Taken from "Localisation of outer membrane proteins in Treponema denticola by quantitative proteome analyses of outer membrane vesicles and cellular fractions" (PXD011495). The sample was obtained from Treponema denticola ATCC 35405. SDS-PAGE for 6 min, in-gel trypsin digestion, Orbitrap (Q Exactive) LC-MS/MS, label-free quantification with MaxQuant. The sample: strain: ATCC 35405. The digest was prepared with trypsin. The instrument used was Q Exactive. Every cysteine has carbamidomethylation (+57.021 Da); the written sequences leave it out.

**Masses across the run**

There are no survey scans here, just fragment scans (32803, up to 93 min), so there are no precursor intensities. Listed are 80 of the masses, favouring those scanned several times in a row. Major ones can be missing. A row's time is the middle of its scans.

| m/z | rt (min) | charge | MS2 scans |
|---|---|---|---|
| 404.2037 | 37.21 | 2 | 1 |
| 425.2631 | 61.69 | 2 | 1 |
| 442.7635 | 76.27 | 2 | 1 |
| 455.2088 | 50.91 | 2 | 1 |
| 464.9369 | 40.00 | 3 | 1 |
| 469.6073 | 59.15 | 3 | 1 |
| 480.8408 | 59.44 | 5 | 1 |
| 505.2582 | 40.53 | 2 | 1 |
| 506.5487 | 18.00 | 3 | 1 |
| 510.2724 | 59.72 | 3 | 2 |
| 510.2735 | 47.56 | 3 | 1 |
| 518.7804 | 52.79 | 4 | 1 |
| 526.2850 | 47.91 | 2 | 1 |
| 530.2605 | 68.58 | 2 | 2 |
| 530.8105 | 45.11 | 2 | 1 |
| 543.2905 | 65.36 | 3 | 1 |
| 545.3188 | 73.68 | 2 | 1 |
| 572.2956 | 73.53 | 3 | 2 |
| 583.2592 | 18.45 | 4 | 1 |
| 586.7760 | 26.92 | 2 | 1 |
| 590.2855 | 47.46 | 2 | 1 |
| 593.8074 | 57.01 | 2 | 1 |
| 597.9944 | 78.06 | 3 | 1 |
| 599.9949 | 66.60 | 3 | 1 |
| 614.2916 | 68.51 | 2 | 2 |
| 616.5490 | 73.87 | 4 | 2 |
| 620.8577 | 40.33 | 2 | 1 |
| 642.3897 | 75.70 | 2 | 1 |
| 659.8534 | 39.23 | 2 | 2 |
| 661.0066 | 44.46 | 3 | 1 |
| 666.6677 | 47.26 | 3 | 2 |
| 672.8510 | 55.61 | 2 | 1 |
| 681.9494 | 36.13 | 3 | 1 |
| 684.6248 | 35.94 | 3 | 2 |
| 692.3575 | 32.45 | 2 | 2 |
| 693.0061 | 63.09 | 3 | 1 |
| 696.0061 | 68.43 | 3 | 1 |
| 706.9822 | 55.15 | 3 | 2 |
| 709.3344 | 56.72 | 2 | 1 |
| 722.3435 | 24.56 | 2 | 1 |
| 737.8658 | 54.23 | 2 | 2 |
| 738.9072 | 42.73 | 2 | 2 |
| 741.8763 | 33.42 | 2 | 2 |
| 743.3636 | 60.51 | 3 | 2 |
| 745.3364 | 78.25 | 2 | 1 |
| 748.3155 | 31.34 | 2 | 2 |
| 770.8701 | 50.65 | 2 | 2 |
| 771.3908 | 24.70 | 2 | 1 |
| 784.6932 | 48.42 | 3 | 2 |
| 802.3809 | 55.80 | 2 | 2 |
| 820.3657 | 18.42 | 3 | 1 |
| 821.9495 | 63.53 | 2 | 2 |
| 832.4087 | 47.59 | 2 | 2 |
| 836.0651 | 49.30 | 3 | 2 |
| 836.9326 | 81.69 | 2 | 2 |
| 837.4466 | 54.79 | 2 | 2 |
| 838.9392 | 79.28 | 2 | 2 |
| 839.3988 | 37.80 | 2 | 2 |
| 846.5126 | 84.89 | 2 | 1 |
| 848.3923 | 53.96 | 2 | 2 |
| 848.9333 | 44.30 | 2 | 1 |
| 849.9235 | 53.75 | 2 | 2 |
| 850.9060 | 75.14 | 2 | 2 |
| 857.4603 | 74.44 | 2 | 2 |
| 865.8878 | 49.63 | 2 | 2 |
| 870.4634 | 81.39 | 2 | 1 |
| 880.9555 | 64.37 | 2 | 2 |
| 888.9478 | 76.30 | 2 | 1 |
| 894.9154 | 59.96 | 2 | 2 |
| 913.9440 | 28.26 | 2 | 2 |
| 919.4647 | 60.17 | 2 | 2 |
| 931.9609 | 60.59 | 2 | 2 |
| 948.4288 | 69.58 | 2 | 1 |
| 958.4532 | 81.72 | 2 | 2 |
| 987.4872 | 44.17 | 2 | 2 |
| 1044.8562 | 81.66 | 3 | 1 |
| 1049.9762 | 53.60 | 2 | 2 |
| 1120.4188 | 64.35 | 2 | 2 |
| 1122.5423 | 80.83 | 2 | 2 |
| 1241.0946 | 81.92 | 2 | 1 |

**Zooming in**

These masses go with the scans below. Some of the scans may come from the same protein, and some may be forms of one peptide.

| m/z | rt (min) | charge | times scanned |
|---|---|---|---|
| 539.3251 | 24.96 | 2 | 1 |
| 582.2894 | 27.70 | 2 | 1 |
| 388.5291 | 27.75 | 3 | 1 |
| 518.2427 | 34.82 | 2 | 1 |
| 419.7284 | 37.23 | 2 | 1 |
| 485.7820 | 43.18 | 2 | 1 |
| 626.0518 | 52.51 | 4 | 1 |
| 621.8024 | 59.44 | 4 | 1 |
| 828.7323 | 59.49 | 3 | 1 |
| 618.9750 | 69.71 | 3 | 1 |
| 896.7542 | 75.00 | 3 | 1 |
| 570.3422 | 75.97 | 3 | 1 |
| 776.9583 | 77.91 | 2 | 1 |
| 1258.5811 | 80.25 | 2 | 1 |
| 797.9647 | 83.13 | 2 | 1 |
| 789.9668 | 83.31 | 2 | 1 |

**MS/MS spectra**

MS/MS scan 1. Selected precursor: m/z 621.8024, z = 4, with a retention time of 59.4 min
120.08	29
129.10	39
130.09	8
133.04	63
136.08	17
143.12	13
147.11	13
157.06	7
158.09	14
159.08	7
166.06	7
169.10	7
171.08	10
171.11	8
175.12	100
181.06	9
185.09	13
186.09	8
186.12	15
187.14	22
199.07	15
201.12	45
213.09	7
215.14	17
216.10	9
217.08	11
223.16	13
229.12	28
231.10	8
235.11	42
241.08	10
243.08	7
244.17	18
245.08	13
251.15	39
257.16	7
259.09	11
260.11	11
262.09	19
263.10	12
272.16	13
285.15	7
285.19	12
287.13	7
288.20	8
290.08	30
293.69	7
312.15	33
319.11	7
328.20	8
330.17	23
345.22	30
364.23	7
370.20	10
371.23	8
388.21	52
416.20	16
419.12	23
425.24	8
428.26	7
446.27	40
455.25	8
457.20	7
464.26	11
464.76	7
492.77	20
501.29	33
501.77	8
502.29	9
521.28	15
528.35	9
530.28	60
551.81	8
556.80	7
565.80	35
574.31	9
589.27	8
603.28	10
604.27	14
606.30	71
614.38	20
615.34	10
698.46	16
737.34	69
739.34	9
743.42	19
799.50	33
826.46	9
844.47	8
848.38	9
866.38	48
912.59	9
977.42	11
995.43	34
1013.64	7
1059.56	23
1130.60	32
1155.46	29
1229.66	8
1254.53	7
Fragment assignments: 175.12: y1+, 288.20: y2+, 345.22: y3+, 446.27: y4+, 606.30: y5+, 737.34: y6+, 866.38: y7+, 995.43: y8+, 1155.46: y9+, 1254.53: y10+, 251.15: b2+, 388.21: b3+, 501.29: b4+, 614.38: b5+, 743.42: b6+, 844.47: b7+, 501.77: b9++, 1059.56: b10+, 530.28: b10++, 1130.60: b11+, 565.80: b11++, 1229.66: b12+, 615.34: b12++, 158.09: y1-NH3+, 328.20: y3-NH3+, 848.38: y7-H2O+, 977.42: y8-H2O+, 370.20: b3-H2O+, 826.46: b7-H2O+, 464.26: b8-H2O++, 492.77: b9-H2O++, 521.28: b10-H2O++, 556.80: b11-H2O++, 223.16: a2+, 143.12: internal-AV-CO, 159.08: internal-TG, 171.11: internal-AV, 186.09: internal-GGA, 213.09: internal-ET-H2O, 216.10: internal-TGG, 231.10: internal-ET, 241.08: internal-EE-H2O, 259.09: internal-EE, 260.11: internal-VC, 262.09: internal-CT, 272.16: internal-TGI, 285.15: internal-GGAV, 287.13: internal-TGGA, 290.08: internal-CE, 319.11: internal-CTG, 364.23: internal-HII, 419.12: internal-CEE, 133.04: imm(C(cam))
Best candidate: IHHIIETTGGAVVCEEMCTGIR at M+1
Match confidence: very strong, 99%
Protein: (R)-2-hydroxyglutaryl-CoA dehydratase, beta subunit, putative (TDE_0389, Q73QQ4)

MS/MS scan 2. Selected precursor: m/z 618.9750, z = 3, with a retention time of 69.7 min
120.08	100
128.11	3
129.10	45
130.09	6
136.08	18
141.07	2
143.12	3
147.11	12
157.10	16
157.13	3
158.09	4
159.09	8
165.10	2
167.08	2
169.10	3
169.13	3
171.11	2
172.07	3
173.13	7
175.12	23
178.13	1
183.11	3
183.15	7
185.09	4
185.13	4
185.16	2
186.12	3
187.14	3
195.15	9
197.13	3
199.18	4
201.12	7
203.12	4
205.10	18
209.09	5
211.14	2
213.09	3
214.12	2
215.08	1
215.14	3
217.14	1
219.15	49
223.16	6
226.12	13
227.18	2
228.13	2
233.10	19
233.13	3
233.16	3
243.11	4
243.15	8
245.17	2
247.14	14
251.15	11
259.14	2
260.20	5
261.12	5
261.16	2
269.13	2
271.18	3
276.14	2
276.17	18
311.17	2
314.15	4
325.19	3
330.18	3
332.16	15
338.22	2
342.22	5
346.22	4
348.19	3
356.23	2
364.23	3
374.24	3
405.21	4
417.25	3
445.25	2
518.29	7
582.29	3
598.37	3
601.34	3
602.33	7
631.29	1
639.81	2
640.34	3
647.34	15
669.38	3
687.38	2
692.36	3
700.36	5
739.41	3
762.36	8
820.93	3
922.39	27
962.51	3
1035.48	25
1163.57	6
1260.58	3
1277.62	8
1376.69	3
Fragment assignments: 175.12: y1+, 276.17: y2+, 405.21: y3+, 518.29: y4+, 647.34: y5+, 762.36: y6+, 922.39: y7+, 1035.48: y8+, 1163.57: y9+, 582.29: y9++, 1277.62: y10+, 1376.69: y11+, 247.14: b2+, 348.19: b3+, 158.09: y1-NH3+, 259.14: y2-NH3+, 1260.58: y10-NH3+, 330.18: b3-H2O+, 219.15: a2+, 173.13: internal-VT-CO, 183.11: internal-VT-H2O, 186.12: internal-VN-CO, 201.12: internal-VT, 205.10: internal-TM-CO, 214.12: internal-VN, 215.08: internal-TM-H2O, 233.10: internal-TM, 243.15: internal-NK, 342.22: internal-VNK, 356.23: internal-NKL, 120.08: imm(F)
Best candidate: FVTMVNKLCDELETR
Match confidence: very strong, 99%
Protein: (R)-2-hydroxyglutaryl-CoA dehydratase, beta subunit, putative (TDE_0389, Q73QQ4)

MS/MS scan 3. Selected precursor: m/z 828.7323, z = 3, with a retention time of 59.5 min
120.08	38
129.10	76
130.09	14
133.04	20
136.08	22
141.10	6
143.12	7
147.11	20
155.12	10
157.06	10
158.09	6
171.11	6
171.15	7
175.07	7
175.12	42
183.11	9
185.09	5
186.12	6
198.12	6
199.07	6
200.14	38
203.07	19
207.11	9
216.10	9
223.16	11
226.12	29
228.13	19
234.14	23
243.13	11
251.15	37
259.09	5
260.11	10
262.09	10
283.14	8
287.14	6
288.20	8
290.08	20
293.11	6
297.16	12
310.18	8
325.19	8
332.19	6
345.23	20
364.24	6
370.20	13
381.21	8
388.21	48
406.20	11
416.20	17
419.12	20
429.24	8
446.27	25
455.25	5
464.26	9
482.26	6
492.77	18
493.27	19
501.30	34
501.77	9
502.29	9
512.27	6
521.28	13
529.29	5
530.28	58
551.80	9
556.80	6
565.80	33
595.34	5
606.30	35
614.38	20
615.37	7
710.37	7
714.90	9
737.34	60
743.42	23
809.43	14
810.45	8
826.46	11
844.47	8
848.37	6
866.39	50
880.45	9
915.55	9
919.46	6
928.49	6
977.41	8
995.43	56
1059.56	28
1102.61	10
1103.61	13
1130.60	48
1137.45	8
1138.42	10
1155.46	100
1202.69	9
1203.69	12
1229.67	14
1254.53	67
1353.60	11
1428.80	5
Fragment assignments: 175.12: y1+, 288.20: y2+, 345.23: y3+, 446.27: y4+, 606.30: y5+, 737.34: y6+, 866.39: y7+, 995.43: y8+, 1155.46: y9+, 1254.53: y10+, 1353.60: y11+, 251.15: b2+, 388.21: b3+, 501.30: b4+, 614.38: b5+, 743.42: b6+, 844.47: b7+, 501.77: b9++, 1059.56: b10+, 530.28: b10++, 1130.60: b11+, 565.80: b11++, 1229.67: b12+, 158.09: y1-NH3+, 429.24: y4-NH3+, 848.37: y7-H2O+, 977.41: y8-H2O+, 1137.45: y9-H2O+, 370.20: b3-H2O+, 826.46: b7-H2O+, 464.26: b8-H2O++, 492.77: b9-H2O++, 521.28: b10-H2O++, 556.80: b11-H2O++, 223.16: a2+, 1102.61: a11+, 143.12: internal-AV-CO, 171.11: internal-AV, 216.10: internal-TGG, 228.13: internal-GAV, 259.09: internal-EE, 260.11: internal-VC, 262.09: internal-CT, 287.14: internal-TGGA, 290.08: internal-CE, 364.24: internal-HII, 419.12: internal-CEE, 133.04: imm(C(cam)), 493.27: b9-H2O++ isotope, 1103.61: a11+ isotope
Best candidate: IHHIIETTGGAVVCEEMCTGIR at M+1
Match confidence: very strong, 99%
Protein: (R)-2-hydroxyglutaryl-CoA dehydratase, beta subunit, putative (TDE_0389, Q73QQ4)

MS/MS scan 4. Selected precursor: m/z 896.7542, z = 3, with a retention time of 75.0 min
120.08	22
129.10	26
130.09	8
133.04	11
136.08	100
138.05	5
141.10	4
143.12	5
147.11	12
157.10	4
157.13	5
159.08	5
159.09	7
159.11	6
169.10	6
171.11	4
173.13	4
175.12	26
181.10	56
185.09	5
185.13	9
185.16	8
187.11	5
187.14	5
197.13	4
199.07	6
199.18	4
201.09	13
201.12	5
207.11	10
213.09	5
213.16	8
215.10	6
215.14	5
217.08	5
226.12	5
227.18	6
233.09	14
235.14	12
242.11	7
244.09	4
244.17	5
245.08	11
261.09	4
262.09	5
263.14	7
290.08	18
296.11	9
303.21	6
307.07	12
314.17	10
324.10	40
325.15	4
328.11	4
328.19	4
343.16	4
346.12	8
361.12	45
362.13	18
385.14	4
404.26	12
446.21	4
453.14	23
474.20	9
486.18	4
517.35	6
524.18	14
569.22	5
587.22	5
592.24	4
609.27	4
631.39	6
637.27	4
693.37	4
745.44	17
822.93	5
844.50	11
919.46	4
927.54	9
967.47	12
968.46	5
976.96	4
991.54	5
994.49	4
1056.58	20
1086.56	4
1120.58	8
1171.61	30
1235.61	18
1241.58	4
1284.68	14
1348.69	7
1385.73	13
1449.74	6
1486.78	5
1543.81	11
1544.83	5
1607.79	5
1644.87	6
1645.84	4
Fragment assignments: 175.12: y1+, 303.21: y2+, 404.26: y3+, 517.35: y4+, 631.39: y5+, 745.44: y6+, 844.50: y7+, 991.54: y8+, 1120.58: y9+, 1235.61: y10+, 1348.69: y11+, 1449.74: y12+, 1607.79: y14+, 919.46: y16++, 976.96: y17++, 324.10: b2+, 453.14: b3+, 524.18: b4+, 637.27: b5+, 927.54: y8-CH4SO+, 1056.58: y9-CH4SO+, 1171.61: y10-CH4SO+, 1284.68: y11-CH4SO+, 1385.73: y12-CH4SO+, 1486.78: y13-CH4SO+, 1543.81: y14-CH4SO+, 968.46: y17-NH3++, 296.11: a2+, 609.27: a5+, 314.17: internal-EAL, 328.11: internal-DET-H2O, 328.19: internal-LVD, 346.12: internal-DET, 361.12: internal-CEA, 474.20: internal-CEAL, 133.04: imm(C(cam)), 136.08: imm(Y)
Best candidate: YCEALVDETGTTIDEM(ox)VNNLTKR
Match confidence: very strong, 99%
Protein: (R)-2-hydroxyglutaryl-CoA dehydratase, beta subunit, putative (TDE_0389, Q73QQ4)

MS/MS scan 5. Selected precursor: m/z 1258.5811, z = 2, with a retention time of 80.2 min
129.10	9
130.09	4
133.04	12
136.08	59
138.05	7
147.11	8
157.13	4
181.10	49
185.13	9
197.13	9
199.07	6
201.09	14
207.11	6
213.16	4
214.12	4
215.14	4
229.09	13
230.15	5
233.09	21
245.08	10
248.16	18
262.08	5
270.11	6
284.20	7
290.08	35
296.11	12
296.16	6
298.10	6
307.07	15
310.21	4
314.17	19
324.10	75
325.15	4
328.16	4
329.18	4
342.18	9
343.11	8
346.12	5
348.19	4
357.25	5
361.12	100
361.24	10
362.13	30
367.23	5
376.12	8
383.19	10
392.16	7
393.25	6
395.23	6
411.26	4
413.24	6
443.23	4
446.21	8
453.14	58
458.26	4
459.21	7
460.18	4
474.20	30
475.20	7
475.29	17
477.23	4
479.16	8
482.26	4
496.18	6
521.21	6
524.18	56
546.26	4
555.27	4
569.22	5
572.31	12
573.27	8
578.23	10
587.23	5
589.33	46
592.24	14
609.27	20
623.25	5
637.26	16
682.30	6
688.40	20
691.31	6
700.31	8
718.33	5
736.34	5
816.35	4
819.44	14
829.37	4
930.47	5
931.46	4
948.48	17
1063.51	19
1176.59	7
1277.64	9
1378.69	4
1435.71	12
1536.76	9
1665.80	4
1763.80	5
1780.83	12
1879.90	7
Relative to scan 4, the neutral mass is about 172.09 Da lighter. Recurring here: that scan's b2+, b3+, b4+ and b5+. Shifted by that mass: scan 4's y8+ to 819.44 (y7+ here), y9+ to 948.48 (y8+ here), y10+ to 1063.51 (y9+ here), y11+ to 1176.59 (y10+ here), y12+ to 1277.64 (y11+ here).
Fragment assignments: 147.11: y1+, 248.16: y2+, 361.24: y3+, 475.29: y4+, 589.33: y5+, 688.40: y6+, 819.44: y7+, 948.48: y8+, 1063.51: y9+, 1176.59: y10+, 1277.64: y11+, 1378.69: y12+, 1435.71: y13+, 1536.76: y14+, 1665.80: y15+, 1780.83: y16+, 1879.90: y17+, 324.10: b2+, 453.14: b3+, 524.18: b4+, 637.26: b5+, 736.34: b6+, 129.10: y1-H2O+, 130.09: y1-NH3+, 230.15: y2-H2O+, 458.26: y4-NH3+, 572.31: y5-NH3+, 930.47: y8-H2O+, 931.46: y8-NH3+, 1763.80: y16-NH3+, 296.11: a2+, 496.18: a4+, 609.27: a5+, 157.13: internal-AL-CO, 185.13: internal-AL, 197.13: internal-TI-H2O, 201.09: internal-EA, 213.16: internal-LV, 214.12: internal-VN, 215.14: internal-TI, 229.09: internal-NN, 245.08: internal-DE, 262.08: internal-CE-CO, 284.20: internal-ALV, 290.08: internal-CE, 296.16: internal-EAL-H2O, 314.17: internal-EAL, 328.16: internal-VNN, 329.18: internal-NLT, 342.18: internal-NNL, 343.11: internal-CEA-H2O, 346.12: internal-DET, 361.12: internal-CEA, 376.12: internal-DEM, 459.21: internal-TIDE, 474.20: internal-CEAL, 133.04: imm(C(cam)), 136.08: imm(Y)
Best candidate: YCEALVDETGTTIDEMVNNLTK
Match confidence: very strong, 99%
Protein: (R)-2-hydroxyglutaryl-CoA dehydratase, beta subunit, putative (TDE_0389, Q73QQ4)

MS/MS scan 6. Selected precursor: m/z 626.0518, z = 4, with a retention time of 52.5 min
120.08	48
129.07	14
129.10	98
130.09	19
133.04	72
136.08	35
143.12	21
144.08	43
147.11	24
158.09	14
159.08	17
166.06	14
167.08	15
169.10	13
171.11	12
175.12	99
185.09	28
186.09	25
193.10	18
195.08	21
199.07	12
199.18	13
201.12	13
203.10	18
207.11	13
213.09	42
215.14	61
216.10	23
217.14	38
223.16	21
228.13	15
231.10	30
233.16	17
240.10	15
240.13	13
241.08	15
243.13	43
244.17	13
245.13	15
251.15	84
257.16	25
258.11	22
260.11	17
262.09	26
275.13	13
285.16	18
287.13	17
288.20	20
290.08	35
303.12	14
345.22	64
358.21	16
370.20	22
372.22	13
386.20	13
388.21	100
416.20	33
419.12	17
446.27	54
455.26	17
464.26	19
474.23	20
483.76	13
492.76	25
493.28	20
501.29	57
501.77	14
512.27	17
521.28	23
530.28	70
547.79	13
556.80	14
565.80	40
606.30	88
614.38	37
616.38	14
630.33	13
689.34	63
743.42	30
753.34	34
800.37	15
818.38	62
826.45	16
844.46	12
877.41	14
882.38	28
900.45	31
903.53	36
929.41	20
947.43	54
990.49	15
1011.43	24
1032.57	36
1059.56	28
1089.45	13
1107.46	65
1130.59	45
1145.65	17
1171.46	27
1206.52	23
Fragment assignments: 175.12: y1+, 288.20: y2+, 345.22: y3+, 446.27: y4+, 606.30: y5+, 753.34: y6+, 882.38: y7+, 1011.43: y8+, 1171.46: y9+, 251.15: b2+, 388.21: b3+, 501.29: b4+, 614.38: b5+, 743.42: b6+, 372.22: b6++, 501.77: b9++, 1059.56: b10+, 530.28: b10++, 1130.59: b11+, 565.80: b11++, 158.09: y1-NH3+, 689.34: y6-CH4SO+, 818.38: y7-CH4SO+, 947.43: y8-CH4SO+, 1107.46: y9-CH4SO+, 1206.52: y10-CH4SO+, 370.20: b3-H2O+, 826.45: b7-H2O+, 464.26: b8-H2O++, 492.76: b9-H2O++, 521.28: b10-H2O++, 556.80: b11-H2O++, 223.16: a2+, 186.09: internal-GGA, 216.10: internal-TGG, 228.13: internal-GAV, 285.16: internal-GGAV, 287.13: internal-TGGA, 419.12: internal-CEE, 493.28: internal-HIIE, 133.04: imm(C(cam))
Best candidate: IHHIIETTGGAVVCEEM(ox)CTGIR at M+2
Match confidence: very strong, 99%
Protein: (R)-2-hydroxyglutaryl-CoA dehydratase, beta subunit, putative (TDE_0389, Q73QQ4)

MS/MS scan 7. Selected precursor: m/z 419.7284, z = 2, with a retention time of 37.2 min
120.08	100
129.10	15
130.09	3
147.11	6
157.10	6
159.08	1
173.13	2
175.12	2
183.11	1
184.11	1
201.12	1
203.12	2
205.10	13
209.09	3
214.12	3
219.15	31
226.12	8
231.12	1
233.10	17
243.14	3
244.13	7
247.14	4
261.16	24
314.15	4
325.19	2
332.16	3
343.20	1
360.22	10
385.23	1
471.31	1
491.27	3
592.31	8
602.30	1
Relative to scan 2, this peptide measures about 1016.46 Da lighter. The peaks in common include scan 2's b2+. Shifted by that mass: scan 2's y9+ to 147.11 (y1+ here), y10+ to 261.16 (y2+ here), y11+ to 360.22 (y3+ here).
Fragment assignments: 147.11: y1+, 261.16: y2+, 360.22: y3+, 491.27: y4+, 592.31: y5+, 247.14: b2+, 129.10: y1-H2O+, 130.09: y1-NH3+, 243.14: y2-H2O+, 244.13: y2-NH3+, 343.20: y3-NH3+, 219.15: a2+, 173.13: internal-VT-CO, 183.11: internal-VT-H2O, 201.12: internal-VT, 203.12: internal-MV-CO, 205.10: internal-TM-CO, 214.12: internal-VN, 231.12: internal-MV, 233.10: internal-TM, 314.15: internal-VTM-H2O, 332.16: internal-VTM, 120.08: imm(F)
Best candidate: FVTMVNK
Match confidence: very strong, 99%
Protein: (R)-2-hydroxyglutaryl-CoA dehydratase, beta subunit, putative (TDE_0389, Q73QQ4)

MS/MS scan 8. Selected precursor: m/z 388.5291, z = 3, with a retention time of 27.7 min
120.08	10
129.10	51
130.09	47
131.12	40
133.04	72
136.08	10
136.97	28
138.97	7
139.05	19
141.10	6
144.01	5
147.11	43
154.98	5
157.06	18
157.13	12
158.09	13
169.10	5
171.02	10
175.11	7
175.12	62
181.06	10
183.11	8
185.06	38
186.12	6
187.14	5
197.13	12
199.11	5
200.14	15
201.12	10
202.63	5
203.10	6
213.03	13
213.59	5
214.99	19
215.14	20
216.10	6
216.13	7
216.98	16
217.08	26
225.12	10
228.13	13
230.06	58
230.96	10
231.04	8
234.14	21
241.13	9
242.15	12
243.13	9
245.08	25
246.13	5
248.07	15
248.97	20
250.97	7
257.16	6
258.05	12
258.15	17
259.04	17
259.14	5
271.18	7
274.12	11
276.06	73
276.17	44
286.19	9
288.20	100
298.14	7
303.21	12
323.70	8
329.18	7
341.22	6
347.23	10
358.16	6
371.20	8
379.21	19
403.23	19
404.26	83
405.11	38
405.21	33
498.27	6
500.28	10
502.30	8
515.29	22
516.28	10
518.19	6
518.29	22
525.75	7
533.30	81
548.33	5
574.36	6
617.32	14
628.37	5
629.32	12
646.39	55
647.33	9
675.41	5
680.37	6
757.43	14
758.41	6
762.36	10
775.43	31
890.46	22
Fragment assignments: 147.11: y1+, 303.21: y2+, 404.26: y3+, 202.63: y3++, 533.30: y4+, 646.39: y5+, 323.70: y5++, 775.43: y6+, 890.46: y7+, 525.75: y8++, 274.12: b2+, 518.19: b4+, 129.10: y1-H2O+, 130.09: y1-NH3+, 286.19: y2-NH3+, 515.29: y4-H2O+, 516.28: y4-NH3+, 258.15: y4-H2O++, 628.37: y5-H2O+, 757.43: y6-H2O+, 758.41: y6-NH3+, 379.21: y6-H2O++, 246.13: a2+, 358.16: internal-DEL, 405.11: internal-CDE, 500.28: internal-LETR, 133.04: imm(C(cam))
Best candidate: LCDELETRK
Match confidence: very strong, 99%
Protein: (R)-2-hydroxyglutaryl-CoA dehydratase, beta subunit, putative (TDE_0389, Q73QQ4)

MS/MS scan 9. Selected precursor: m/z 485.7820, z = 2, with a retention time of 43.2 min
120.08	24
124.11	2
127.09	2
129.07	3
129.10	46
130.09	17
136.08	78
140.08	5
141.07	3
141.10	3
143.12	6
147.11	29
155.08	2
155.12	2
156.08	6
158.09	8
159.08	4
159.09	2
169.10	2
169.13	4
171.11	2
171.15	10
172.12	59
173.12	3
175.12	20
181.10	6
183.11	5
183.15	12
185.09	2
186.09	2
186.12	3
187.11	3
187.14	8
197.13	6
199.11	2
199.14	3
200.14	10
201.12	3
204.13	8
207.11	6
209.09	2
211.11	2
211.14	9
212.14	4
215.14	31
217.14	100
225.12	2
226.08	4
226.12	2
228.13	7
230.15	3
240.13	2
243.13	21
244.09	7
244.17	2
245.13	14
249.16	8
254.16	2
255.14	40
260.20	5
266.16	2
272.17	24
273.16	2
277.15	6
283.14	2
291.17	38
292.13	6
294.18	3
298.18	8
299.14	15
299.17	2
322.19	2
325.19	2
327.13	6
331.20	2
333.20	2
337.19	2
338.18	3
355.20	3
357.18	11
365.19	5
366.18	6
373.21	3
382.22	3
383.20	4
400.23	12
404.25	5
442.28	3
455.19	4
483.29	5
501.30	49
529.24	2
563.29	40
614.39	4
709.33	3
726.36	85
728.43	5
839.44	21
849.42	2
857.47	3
Fragment assignments: 147.11: y1+, 204.13: y2+, 291.17: y3+, 404.25: y4+, 501.30: y5+, 614.39: y6+, 728.43: y7+, 857.47: y8+, 243.13: b2+, 357.18: b3+, 129.10: y1-H2O+, 130.09: y1-NH3+, 186.12: y2-H2O+, 187.11: y2-NH3+, 273.16: y3-H2O+, 483.29: y5-H2O+, 225.12: b2-H2O+, 215.14: a2+, 298.18: internal-PIS, 325.19: internal-NIP, 355.20: internal-PISG
Best candidate: LENIPISGK
Match confidence: very strong, 99%
Protein: (R)-2-hydroxyglutaryl-CoA dehydratase, beta subunit, putative (TDE_0389, Q73QQ4)
Probably mixed in: MLYYQPR/2 at m/z 485.74, with 175.12: y1+, 245.13: b2+, 272.17: y2+, 400.23: y3+, 563.29: y4+, 726.36: y5+, 839.44: y6+

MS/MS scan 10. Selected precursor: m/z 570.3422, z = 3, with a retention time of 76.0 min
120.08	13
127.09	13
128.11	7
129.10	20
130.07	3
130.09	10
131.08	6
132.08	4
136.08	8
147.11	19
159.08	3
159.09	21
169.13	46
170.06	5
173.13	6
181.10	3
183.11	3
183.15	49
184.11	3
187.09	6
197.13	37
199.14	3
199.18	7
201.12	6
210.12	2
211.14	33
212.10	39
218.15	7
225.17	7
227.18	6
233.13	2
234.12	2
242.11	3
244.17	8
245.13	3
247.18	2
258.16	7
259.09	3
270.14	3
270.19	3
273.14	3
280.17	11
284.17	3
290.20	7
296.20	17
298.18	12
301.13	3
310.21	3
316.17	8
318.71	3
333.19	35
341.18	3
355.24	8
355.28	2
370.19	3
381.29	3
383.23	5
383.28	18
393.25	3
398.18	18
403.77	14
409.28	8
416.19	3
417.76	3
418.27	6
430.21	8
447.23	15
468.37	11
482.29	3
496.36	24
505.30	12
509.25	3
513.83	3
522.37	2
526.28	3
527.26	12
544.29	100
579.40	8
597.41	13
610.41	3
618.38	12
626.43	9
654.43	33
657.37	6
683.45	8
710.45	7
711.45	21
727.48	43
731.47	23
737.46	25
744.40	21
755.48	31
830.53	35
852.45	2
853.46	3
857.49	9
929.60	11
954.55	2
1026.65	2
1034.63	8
Fragment assignments: 147.11: y1+, 333.19: y2+, 447.23: y3+, 544.29: y4+, 657.37: y5+, 744.40: y6+, 857.49: y7+, 270.19: b2+, 383.28: b3+, 496.36: b4+, 597.41: b5+, 654.43: b6+, 755.48: b7+, 129.10: y1-H2O+, 130.09: y1-NH3+, 316.17: y2-NH3+, 430.21: y3-NH3+, 526.28: y4-H2O+, 527.26: y4-NH3+, 127.09: b2-NH3++, 579.40: b5-H2O+, 290.20: b5-H2O++, 318.71: b6-H2O++, 737.46: b7-H2O+, 417.76: b8-H2O++, 1034.63: b10-H2O+, 355.28: a3+, 468.37: a4+, 626.43: a6+, 727.48: a7+, 280.17: internal-PLS-H2O, 298.18: internal-PLS, 398.18: internal-PNW, 159.09: imm(W)
Best candidate: RILLTGTPLSIPNWK
Match confidence: very strong, 99%
Protein: (R)-2-hydroxyglutaryl-CoA dehydratase, beta subunit, putative (TDE_0389, Q73QQ4)
Probably mixed in: IPVVILSSIAK/2 at m/z 570.37, with 211.14: b2+, 218.15: y2+, 310.21: b3+, 409.28: b4+, 418.27: y4+, 505.30: y5+, 522.37: b5+, 618.38: y6+, 731.47: y7+, 830.53: y8+, 929.60: y9+, 1026.65: y10+

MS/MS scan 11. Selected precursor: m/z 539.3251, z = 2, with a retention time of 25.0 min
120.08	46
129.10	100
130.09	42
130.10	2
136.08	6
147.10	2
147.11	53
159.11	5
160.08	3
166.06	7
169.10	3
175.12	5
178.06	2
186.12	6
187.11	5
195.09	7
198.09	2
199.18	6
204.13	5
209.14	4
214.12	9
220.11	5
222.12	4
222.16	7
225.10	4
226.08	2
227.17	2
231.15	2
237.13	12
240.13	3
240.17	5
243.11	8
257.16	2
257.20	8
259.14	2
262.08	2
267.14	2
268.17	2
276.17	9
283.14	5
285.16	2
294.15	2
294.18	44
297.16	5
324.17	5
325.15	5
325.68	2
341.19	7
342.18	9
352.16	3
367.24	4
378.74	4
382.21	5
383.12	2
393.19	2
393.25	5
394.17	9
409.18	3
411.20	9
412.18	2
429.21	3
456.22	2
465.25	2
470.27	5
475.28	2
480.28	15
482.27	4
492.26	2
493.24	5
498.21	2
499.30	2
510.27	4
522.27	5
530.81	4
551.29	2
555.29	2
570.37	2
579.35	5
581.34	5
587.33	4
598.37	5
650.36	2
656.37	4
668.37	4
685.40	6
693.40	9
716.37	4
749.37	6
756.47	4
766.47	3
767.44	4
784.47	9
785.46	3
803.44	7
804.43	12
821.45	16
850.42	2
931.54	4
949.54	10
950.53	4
Fragment assignments: 147.11: y1+, 294.18: y2+, 393.25: y3+, 480.28: y4+, 579.35: y5+, 693.40: y6+, 821.45: y7+, 949.54: y8+, 475.28: y8++, 257.20: b2+, 499.30: b4+, 598.37: b5+, 685.40: b6+, 784.47: b7+, 931.54: b8+, 129.10: y1-H2O+, 130.09: y1-NH3+, 276.17: y2-H2O+, 803.44: y7-H2O+, 804.43: y7-NH3+, 240.17: b2-NH3+, 367.24: b3-H2O+, 482.27: b4-NH3+, 581.34: b5-NH3+, 668.37: b6-NH3+, 767.44: b7-NH3+, 570.37: a5+, 756.47: a7+, 530.81: prec-NH3++, 159.11: internal-VS-CO, 169.10: internal-VS-H2O, 186.12: internal-NV-CO, 187.11: internal-VS, 214.12: internal-NV, 243.11: internal-QN, 257.16: internal-KQ, 342.18: internal-QNV, 429.21: internal-QNVS, 470.27: internal-KQNV, 120.08: imm(F)
Best candidate: KKQNVSVFK
Match confidence: very strong, 99%
Protein: (R)-2-hydroxyglutaryl-CoA dehydratase, beta subunit, putative (TDE_0389, Q73QQ4)
Probably mixed in: VHM(ox)NVGTIGHVDHGK/3 at m/z 539.60, with 204.13: y2+, 237.13: b2+, 341.19: y3+, 456.22: y4+, 498.21: b4+, 555.29: y5+, 749.37: y7+

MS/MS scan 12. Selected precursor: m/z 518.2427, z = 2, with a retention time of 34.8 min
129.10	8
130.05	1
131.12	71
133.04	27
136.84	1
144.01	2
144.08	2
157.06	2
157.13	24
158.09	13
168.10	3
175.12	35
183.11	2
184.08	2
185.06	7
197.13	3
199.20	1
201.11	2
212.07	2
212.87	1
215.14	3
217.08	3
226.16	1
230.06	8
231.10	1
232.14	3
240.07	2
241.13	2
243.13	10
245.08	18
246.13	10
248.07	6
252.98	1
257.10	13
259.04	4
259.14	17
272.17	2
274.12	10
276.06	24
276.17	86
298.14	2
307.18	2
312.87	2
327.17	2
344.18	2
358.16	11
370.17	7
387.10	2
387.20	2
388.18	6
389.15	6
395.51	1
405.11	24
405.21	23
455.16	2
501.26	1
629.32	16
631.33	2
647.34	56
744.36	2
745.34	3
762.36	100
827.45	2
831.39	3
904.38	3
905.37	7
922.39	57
Compared with scan 8, this peptide measures about 128.09 Da lighter. Recurring here: that scan's b2+. Moved by the same mass: scan 8's y2+ to 175.12 (y1+ here), y3+ to 276.17 (y2+ here), y4+ to 405.21 (y3+ here), y6+ to 647.34 (y5+ here), y7+ to 762.36 (y6+ here).
Fragment assignments: 175.12: y1+, 276.17: y2+, 405.21: y3+, 647.34: y5+, 762.36: y6+, 922.39: y7+, 274.12: b2+, 389.15: b3+, 158.09: y1-NH3+, 259.14: y2-NH3+, 387.20: y3-H2O+, 388.18: y3-NH3+, 629.32: y5-H2O+, 745.34: y6-NH3+, 904.38: y7-H2O+, 905.37: y7-NH3+, 246.13: a2+, 215.14: internal-EL-CO, 217.08: internal-DE-CO, 231.10: internal-ET, 243.13: internal-EL, 245.08: internal-DE, 248.07: internal-CD-CO, 276.06: internal-CD, 344.18: internal-LET, 358.16: internal-DEL, 387.10: internal-CDE-H2O, 405.11: internal-CDE, 133.04: imm(C(cam))
Best candidate: LCDELETR
Match confidence: very strong, 99%
Protein: (R)-2-hydroxyglutaryl-CoA dehydratase, beta subunit, putative (TDE_0389, Q73QQ4)

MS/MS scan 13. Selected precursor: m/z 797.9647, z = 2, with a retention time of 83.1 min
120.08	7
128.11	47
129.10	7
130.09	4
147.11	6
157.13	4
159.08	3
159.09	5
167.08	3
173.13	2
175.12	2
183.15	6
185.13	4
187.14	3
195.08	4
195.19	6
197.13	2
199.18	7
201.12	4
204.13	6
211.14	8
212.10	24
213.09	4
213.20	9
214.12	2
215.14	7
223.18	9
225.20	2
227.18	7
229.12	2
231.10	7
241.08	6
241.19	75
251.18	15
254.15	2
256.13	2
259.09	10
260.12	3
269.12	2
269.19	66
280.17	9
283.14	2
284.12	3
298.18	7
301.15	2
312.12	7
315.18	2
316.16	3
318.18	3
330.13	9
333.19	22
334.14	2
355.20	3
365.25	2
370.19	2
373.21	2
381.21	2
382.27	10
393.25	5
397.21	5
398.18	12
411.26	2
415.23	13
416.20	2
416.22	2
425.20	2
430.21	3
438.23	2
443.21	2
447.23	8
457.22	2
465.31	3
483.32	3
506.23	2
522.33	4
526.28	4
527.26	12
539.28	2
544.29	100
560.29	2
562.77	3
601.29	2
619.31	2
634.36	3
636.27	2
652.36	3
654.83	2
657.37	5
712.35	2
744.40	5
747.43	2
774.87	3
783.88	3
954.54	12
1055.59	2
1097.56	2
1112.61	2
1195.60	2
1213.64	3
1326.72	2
Relative to scan 10, the neutral mass is about 114.09 Da lighter. The peaks in common include scan 10's y1+, y2+, y3+, y4+, y5+ and y6+. Shifted by that mass: scan 10's b3+ to 269.19 (b2+ here), b4+ to 382.27 (b3+ here), b5+ to 483.32 (b4+ here).
Fragment assignments: 147.11: y1+, 333.19: y2+, 447.23: y3+, 544.29: y4+, 657.37: y5+, 744.40: y6+, 954.54: y8+, 1055.59: y9+, 1112.61: y10+, 1213.64: y11+, 269.19: b2+, 382.27: b3+, 483.32: b4+, 129.10: y1-H2O+, 130.09: y1-NH3+, 315.18: y2-H2O+, 316.16: y2-NH3+, 430.21: y3-NH3+, 526.28: y4-H2O+, 527.26: y4-NH3+, 251.18: b2-H2O+, 465.31: b4-H2O+, 522.33: b5-H2O+, 128.11: a1+, 241.19: a2+, 159.08: internal-TG, 173.13: internal-LS-CO, 183.15: internal-PL-CO, 187.14: internal-LT-CO, 197.13: internal-LT-H2O, 199.18: internal-LL-CO, 201.12: internal-LS, 211.14: internal-PL, 212.10: internal-PN, 215.14: internal-LT, 227.18: internal-LL, 256.13: internal-GTP, 260.12: internal-TGT, 373.21: internal-LTGT, 398.18: internal-PNW, 411.26: internal-PLSI, 159.09: imm(W)
Best candidate: (ac)-ILLTGTPLSIPNWK
Match confidence: strong, 85%
Protein: (R)-2-hydroxyglutaryl-CoA dehydratase, beta subunit, putative (TDE_0389, Q73QQ4)

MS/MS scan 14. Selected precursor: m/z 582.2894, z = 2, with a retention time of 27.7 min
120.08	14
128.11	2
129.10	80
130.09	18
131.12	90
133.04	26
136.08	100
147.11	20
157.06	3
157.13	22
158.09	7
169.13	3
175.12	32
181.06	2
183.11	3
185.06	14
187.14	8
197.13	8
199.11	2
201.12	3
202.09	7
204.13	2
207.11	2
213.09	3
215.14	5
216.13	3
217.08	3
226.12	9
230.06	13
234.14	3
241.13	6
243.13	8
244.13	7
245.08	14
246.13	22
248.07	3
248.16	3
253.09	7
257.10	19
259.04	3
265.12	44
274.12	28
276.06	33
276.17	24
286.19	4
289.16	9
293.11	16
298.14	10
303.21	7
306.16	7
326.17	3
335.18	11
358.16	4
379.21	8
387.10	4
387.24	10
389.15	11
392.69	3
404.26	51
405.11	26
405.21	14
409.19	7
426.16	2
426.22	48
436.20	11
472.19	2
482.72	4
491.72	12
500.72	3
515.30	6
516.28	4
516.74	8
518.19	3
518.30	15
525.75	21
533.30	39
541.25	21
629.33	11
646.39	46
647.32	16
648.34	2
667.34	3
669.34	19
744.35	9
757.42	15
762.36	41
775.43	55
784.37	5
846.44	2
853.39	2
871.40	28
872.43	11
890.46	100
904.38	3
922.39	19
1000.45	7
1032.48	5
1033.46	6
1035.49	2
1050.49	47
Same neutral mass as scan 8, in a different charge state and at about the same time. Shared peaks include that scan's y1+, y2+, y3+, y4+, y5+, y6+, y7+ and y8++.
Fragment assignments: 147.11: y1+, 303.21: y2+, 404.26: y3+, 533.30: y4+, 646.39: y5+, 775.43: y6+, 890.46: y7+, 1050.49: y8+, 525.75: y8++, 274.12: b2+, 389.15: b3+, 518.19: b4+, 129.10: y1-H2O+, 130.09: y1-NH3+, 286.19: y2-NH3+, 387.24: y3-NH3+, 515.30: y4-H2O+, 516.28: y4-NH3+, 757.42: y6-H2O+, 379.21: y6-H2O++, 1032.48: y8-H2O+, 1033.46: y8-NH3+, 516.74: y8-H2O++, 1000.45: b8-NH3+, 500.72: b8-NH3++, 246.13: a2+, 358.16: internal-DEL, 387.10: internal-CDE-H2O, 405.11: internal-CDE, 133.04: imm(C(cam))
Best candidate: LCDELETRK
Match confidence: very strong, 99%
Protein: (R)-2-hydroxyglutaryl-CoA dehydratase, beta subunit, putative (TDE_0389, Q73QQ4)

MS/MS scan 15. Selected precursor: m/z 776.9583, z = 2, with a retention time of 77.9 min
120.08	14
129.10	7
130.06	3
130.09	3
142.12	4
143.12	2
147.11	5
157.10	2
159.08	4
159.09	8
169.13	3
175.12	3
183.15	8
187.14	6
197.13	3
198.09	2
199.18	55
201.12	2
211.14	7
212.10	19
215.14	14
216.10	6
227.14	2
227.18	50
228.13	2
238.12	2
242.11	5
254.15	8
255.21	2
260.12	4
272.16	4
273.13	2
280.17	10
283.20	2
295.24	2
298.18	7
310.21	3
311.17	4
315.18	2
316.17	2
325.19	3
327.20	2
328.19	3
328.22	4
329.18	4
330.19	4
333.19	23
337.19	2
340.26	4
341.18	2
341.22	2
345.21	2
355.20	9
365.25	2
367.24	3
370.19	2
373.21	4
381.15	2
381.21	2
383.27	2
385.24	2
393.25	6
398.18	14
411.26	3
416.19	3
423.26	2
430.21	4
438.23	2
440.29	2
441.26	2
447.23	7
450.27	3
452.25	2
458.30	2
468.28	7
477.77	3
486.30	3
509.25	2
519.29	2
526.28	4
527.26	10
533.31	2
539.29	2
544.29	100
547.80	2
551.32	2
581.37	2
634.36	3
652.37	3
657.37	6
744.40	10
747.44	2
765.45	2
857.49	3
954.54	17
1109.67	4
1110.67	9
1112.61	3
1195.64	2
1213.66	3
Relative to scan 13, this peptide measures about 42.01 Da lighter. Shared peaks include that scan's y2+, y3+, y4+, y5+, y6+, y8+, y10+ and y11+. Shifted by that mass: scan 13's b2+ to 227.18, b3+ to 340.26.
Fragment assignments: 147.11: y1+, 333.19: y2+, 447.23: y3+, 544.29: y4+, 657.37: y5+, 744.40: y6+, 857.49: y7+, 954.54: y8+, 477.77: y8++, 1112.61: y10+, 1213.66: y11+, 227.18: b2+, 340.26: b3+, 129.10: y1-H2O+, 130.09: y1-NH3+, 316.17: y2-NH3+, 430.21: y3-NH3+, 526.28: y4-H2O+, 527.26: y4-NH3+, 519.29: y9-H2O++, 547.80: y10-H2O++, 1195.64: y11-H2O+, 581.37: b6-H2O+, 199.18: a2+, 159.08: internal-TG, 183.15: internal-PL-CO, 187.14: internal-LT-CO, 197.13: internal-LT-H2O, 201.12: internal-LS, 211.14: internal-PL, 212.10: internal-PN, 215.14: internal-LT, 242.11: internal-TGT-H2O, 254.15: internal-LTG-H2O, 260.12: internal-TGT, 272.16: internal-LTG, 310.21: internal-LLT-H2O, 325.19: internal-IPN, 328.22: internal-LLT, 373.21: internal-LTGT, 385.24: internal-LLTG, 398.18: internal-PNW, 411.26: internal-PLSI, 159.09: imm(W)
Best candidate: ILLTGTPLSIPNWK
Match confidence: very strong, 99%
Protein: (R)-2-hydroxyglutaryl-CoA dehydratase, beta subunit, putative (TDE_0389, Q73QQ4)

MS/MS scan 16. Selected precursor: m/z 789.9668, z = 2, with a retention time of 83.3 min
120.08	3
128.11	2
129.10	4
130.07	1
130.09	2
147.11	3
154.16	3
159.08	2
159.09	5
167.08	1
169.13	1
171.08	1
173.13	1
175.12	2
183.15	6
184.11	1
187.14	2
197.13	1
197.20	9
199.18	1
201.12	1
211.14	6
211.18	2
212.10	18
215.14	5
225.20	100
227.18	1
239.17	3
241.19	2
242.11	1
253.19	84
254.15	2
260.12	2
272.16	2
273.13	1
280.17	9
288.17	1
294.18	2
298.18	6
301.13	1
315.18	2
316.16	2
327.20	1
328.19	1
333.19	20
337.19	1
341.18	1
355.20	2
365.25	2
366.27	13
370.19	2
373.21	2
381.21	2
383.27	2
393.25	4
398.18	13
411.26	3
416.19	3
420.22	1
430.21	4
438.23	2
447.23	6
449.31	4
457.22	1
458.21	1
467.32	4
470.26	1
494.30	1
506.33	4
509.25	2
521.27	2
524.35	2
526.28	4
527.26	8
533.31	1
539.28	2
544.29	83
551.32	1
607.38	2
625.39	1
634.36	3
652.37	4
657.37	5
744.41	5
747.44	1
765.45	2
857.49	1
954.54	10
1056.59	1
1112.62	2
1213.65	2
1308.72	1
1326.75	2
Compared with scan 15, the neutral mass is about 26.02 Da heavier. The peaks in common include scan 15's y3+, y4+, y5+, y6+, y7+, y8+, y10+ and y11+. Moved by the same mass: scan 15's b2+ to 253.19, b3+ to 366.27.
Fragment assignments: 147.11: y1+, 333.19: y2+, 447.23: y3+, 544.29: y4+, 657.37: y5+, 744.41: y6+, 857.49: y7+, 954.54: y8+, 1112.62: y10+, 1213.65: y11+, 1326.75: y12+, 253.19: b2+, 366.27: b3+, 467.32: b4+, 524.35: b5+, 625.39: b6+, 129.10: y1-H2O+, 130.09: y1-NH3+, 315.18: y2-H2O+, 316.16: y2-NH3+, 430.21: y3-NH3+, 526.28: y4-H2O+, 527.26: y4-NH3+, 1308.72: y12-H2O+, 449.31: b4-H2O+, 506.33: b5-H2O+, 607.38: b6-H2O+, 225.20: a2+, 159.08: internal-TG, 173.13: internal-LS-CO, 183.15: internal-PL-CO, 184.11: internal-PN-CO, 187.14: internal-LT-CO, 197.13: internal-LT-H2O, 199.18: internal-LL-CO, 201.12: internal-LS, 211.14: internal-PL, 212.10: internal-PN, 215.14: internal-LT, 227.18: internal-LL, 242.11: internal-TGT-H2O, 260.12: internal-TGT, 272.16: internal-LTG, 273.13: internal-NW-CO, 280.17: internal-PLS-H2O, 298.18: internal-PLS, 301.13: internal-NW, 373.21: internal-LTGT, 398.18: internal-PNW, 411.26: internal-PLSI, 159.09: imm(W)
Best candidate: (+26)-ILLTGTPLSIPNWK
Match confidence: strong, 90%
Protein: (R)-2-hydroxyglutaryl-CoA dehydratase, beta subunit, putative (TDE_0389, Q73QQ4)

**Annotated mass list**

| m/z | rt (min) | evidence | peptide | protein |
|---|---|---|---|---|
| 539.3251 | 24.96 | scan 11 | KKQNVSVFK | (R)-2-hydroxyglutaryl-CoA dehydratase, beta subunit, putative (Q73QQ4) |
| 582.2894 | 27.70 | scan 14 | LCDELETRK | (R)-2-hydroxyglutaryl-CoA dehydratase, beta subunit, putative (Q73QQ4) |
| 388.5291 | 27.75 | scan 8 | LCDELETRK | (R)-2-hydroxyglutaryl-CoA dehydratase, beta subunit, putative (Q73QQ4) |
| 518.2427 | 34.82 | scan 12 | LCDELETR | (R)-2-hydroxyglutaryl-CoA dehydratase, beta subunit, putative (Q73QQ4) |
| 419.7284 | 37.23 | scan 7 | FVTMVNK | (R)-2-hydroxyglutaryl-CoA dehydratase, beta subunit, putative (Q73QQ4) |
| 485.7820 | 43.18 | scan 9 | LENIPISGK | (R)-2-hydroxyglutaryl-CoA dehydratase, beta subunit, putative (Q73QQ4) |
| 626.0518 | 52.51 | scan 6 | IHHIIETTGGAVVCEEM(ox)CTGIR at M+2 | (R)-2-hydroxyglutaryl-CoA dehydratase, beta subunit, putative (Q73QQ4) |
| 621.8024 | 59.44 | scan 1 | IHHIIETTGGAVVCEEMCTGIR at M+1 | (R)-2-hydroxyglutaryl-CoA dehydratase, beta subunit, putative (Q73QQ4) |
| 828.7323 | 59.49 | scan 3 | IHHIIETTGGAVVCEEMCTGIR at M+1 | (R)-2-hydroxyglutaryl-CoA dehydratase, beta subunit, putative (Q73QQ4) |
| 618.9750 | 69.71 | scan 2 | FVTMVNKLCDELETR | (R)-2-hydroxyglutaryl-CoA dehydratase, beta subunit, putative (Q73QQ4) |
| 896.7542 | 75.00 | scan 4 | YCEALVDETGTTIDEM(ox)VNNLTKR | (R)-2-hydroxyglutaryl-CoA dehydratase, beta subunit, putative (Q73QQ4) |
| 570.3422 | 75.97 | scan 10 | RILLTGTPLSIPNWK | (R)-2-hydroxyglutaryl-CoA dehydratase, beta subunit, putative (Q73QQ4) |
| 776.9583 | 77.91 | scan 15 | ILLTGTPLSIPNWK | (R)-2-hydroxyglutaryl-CoA dehydratase, beta subunit, putative (Q73QQ4) |
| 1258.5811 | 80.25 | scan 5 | YCEALVDETGTTIDEMVNNLTK | (R)-2-hydroxyglutaryl-CoA dehydratase, beta subunit, putative (Q73QQ4) |
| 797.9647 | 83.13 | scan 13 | (ac)-ILLTGTPLSIPNWK | (R)-2-hydroxyglutaryl-CoA dehydratase, beta subunit, putative (Q73QQ4) |
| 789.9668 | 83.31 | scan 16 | (+26)-ILLTGTPLSIPNWK | (R)-2-hydroxyglutaryl-CoA dehydratase, beta subunit, putative (Q73QQ4) |

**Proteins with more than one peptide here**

- Scans 1, 2, 3, 4, 5, 6, 7, 8, 9, 10, 11, 12, 13, 14, 15 and 16: 11 peptides of (R)-2-hydroxyglutaryl-CoA dehydratase, beta subunit, putative (TDE_0389, Q73QQ4). These scans cover residues 212-220, 237-260 and 265-324 of its 412 residues.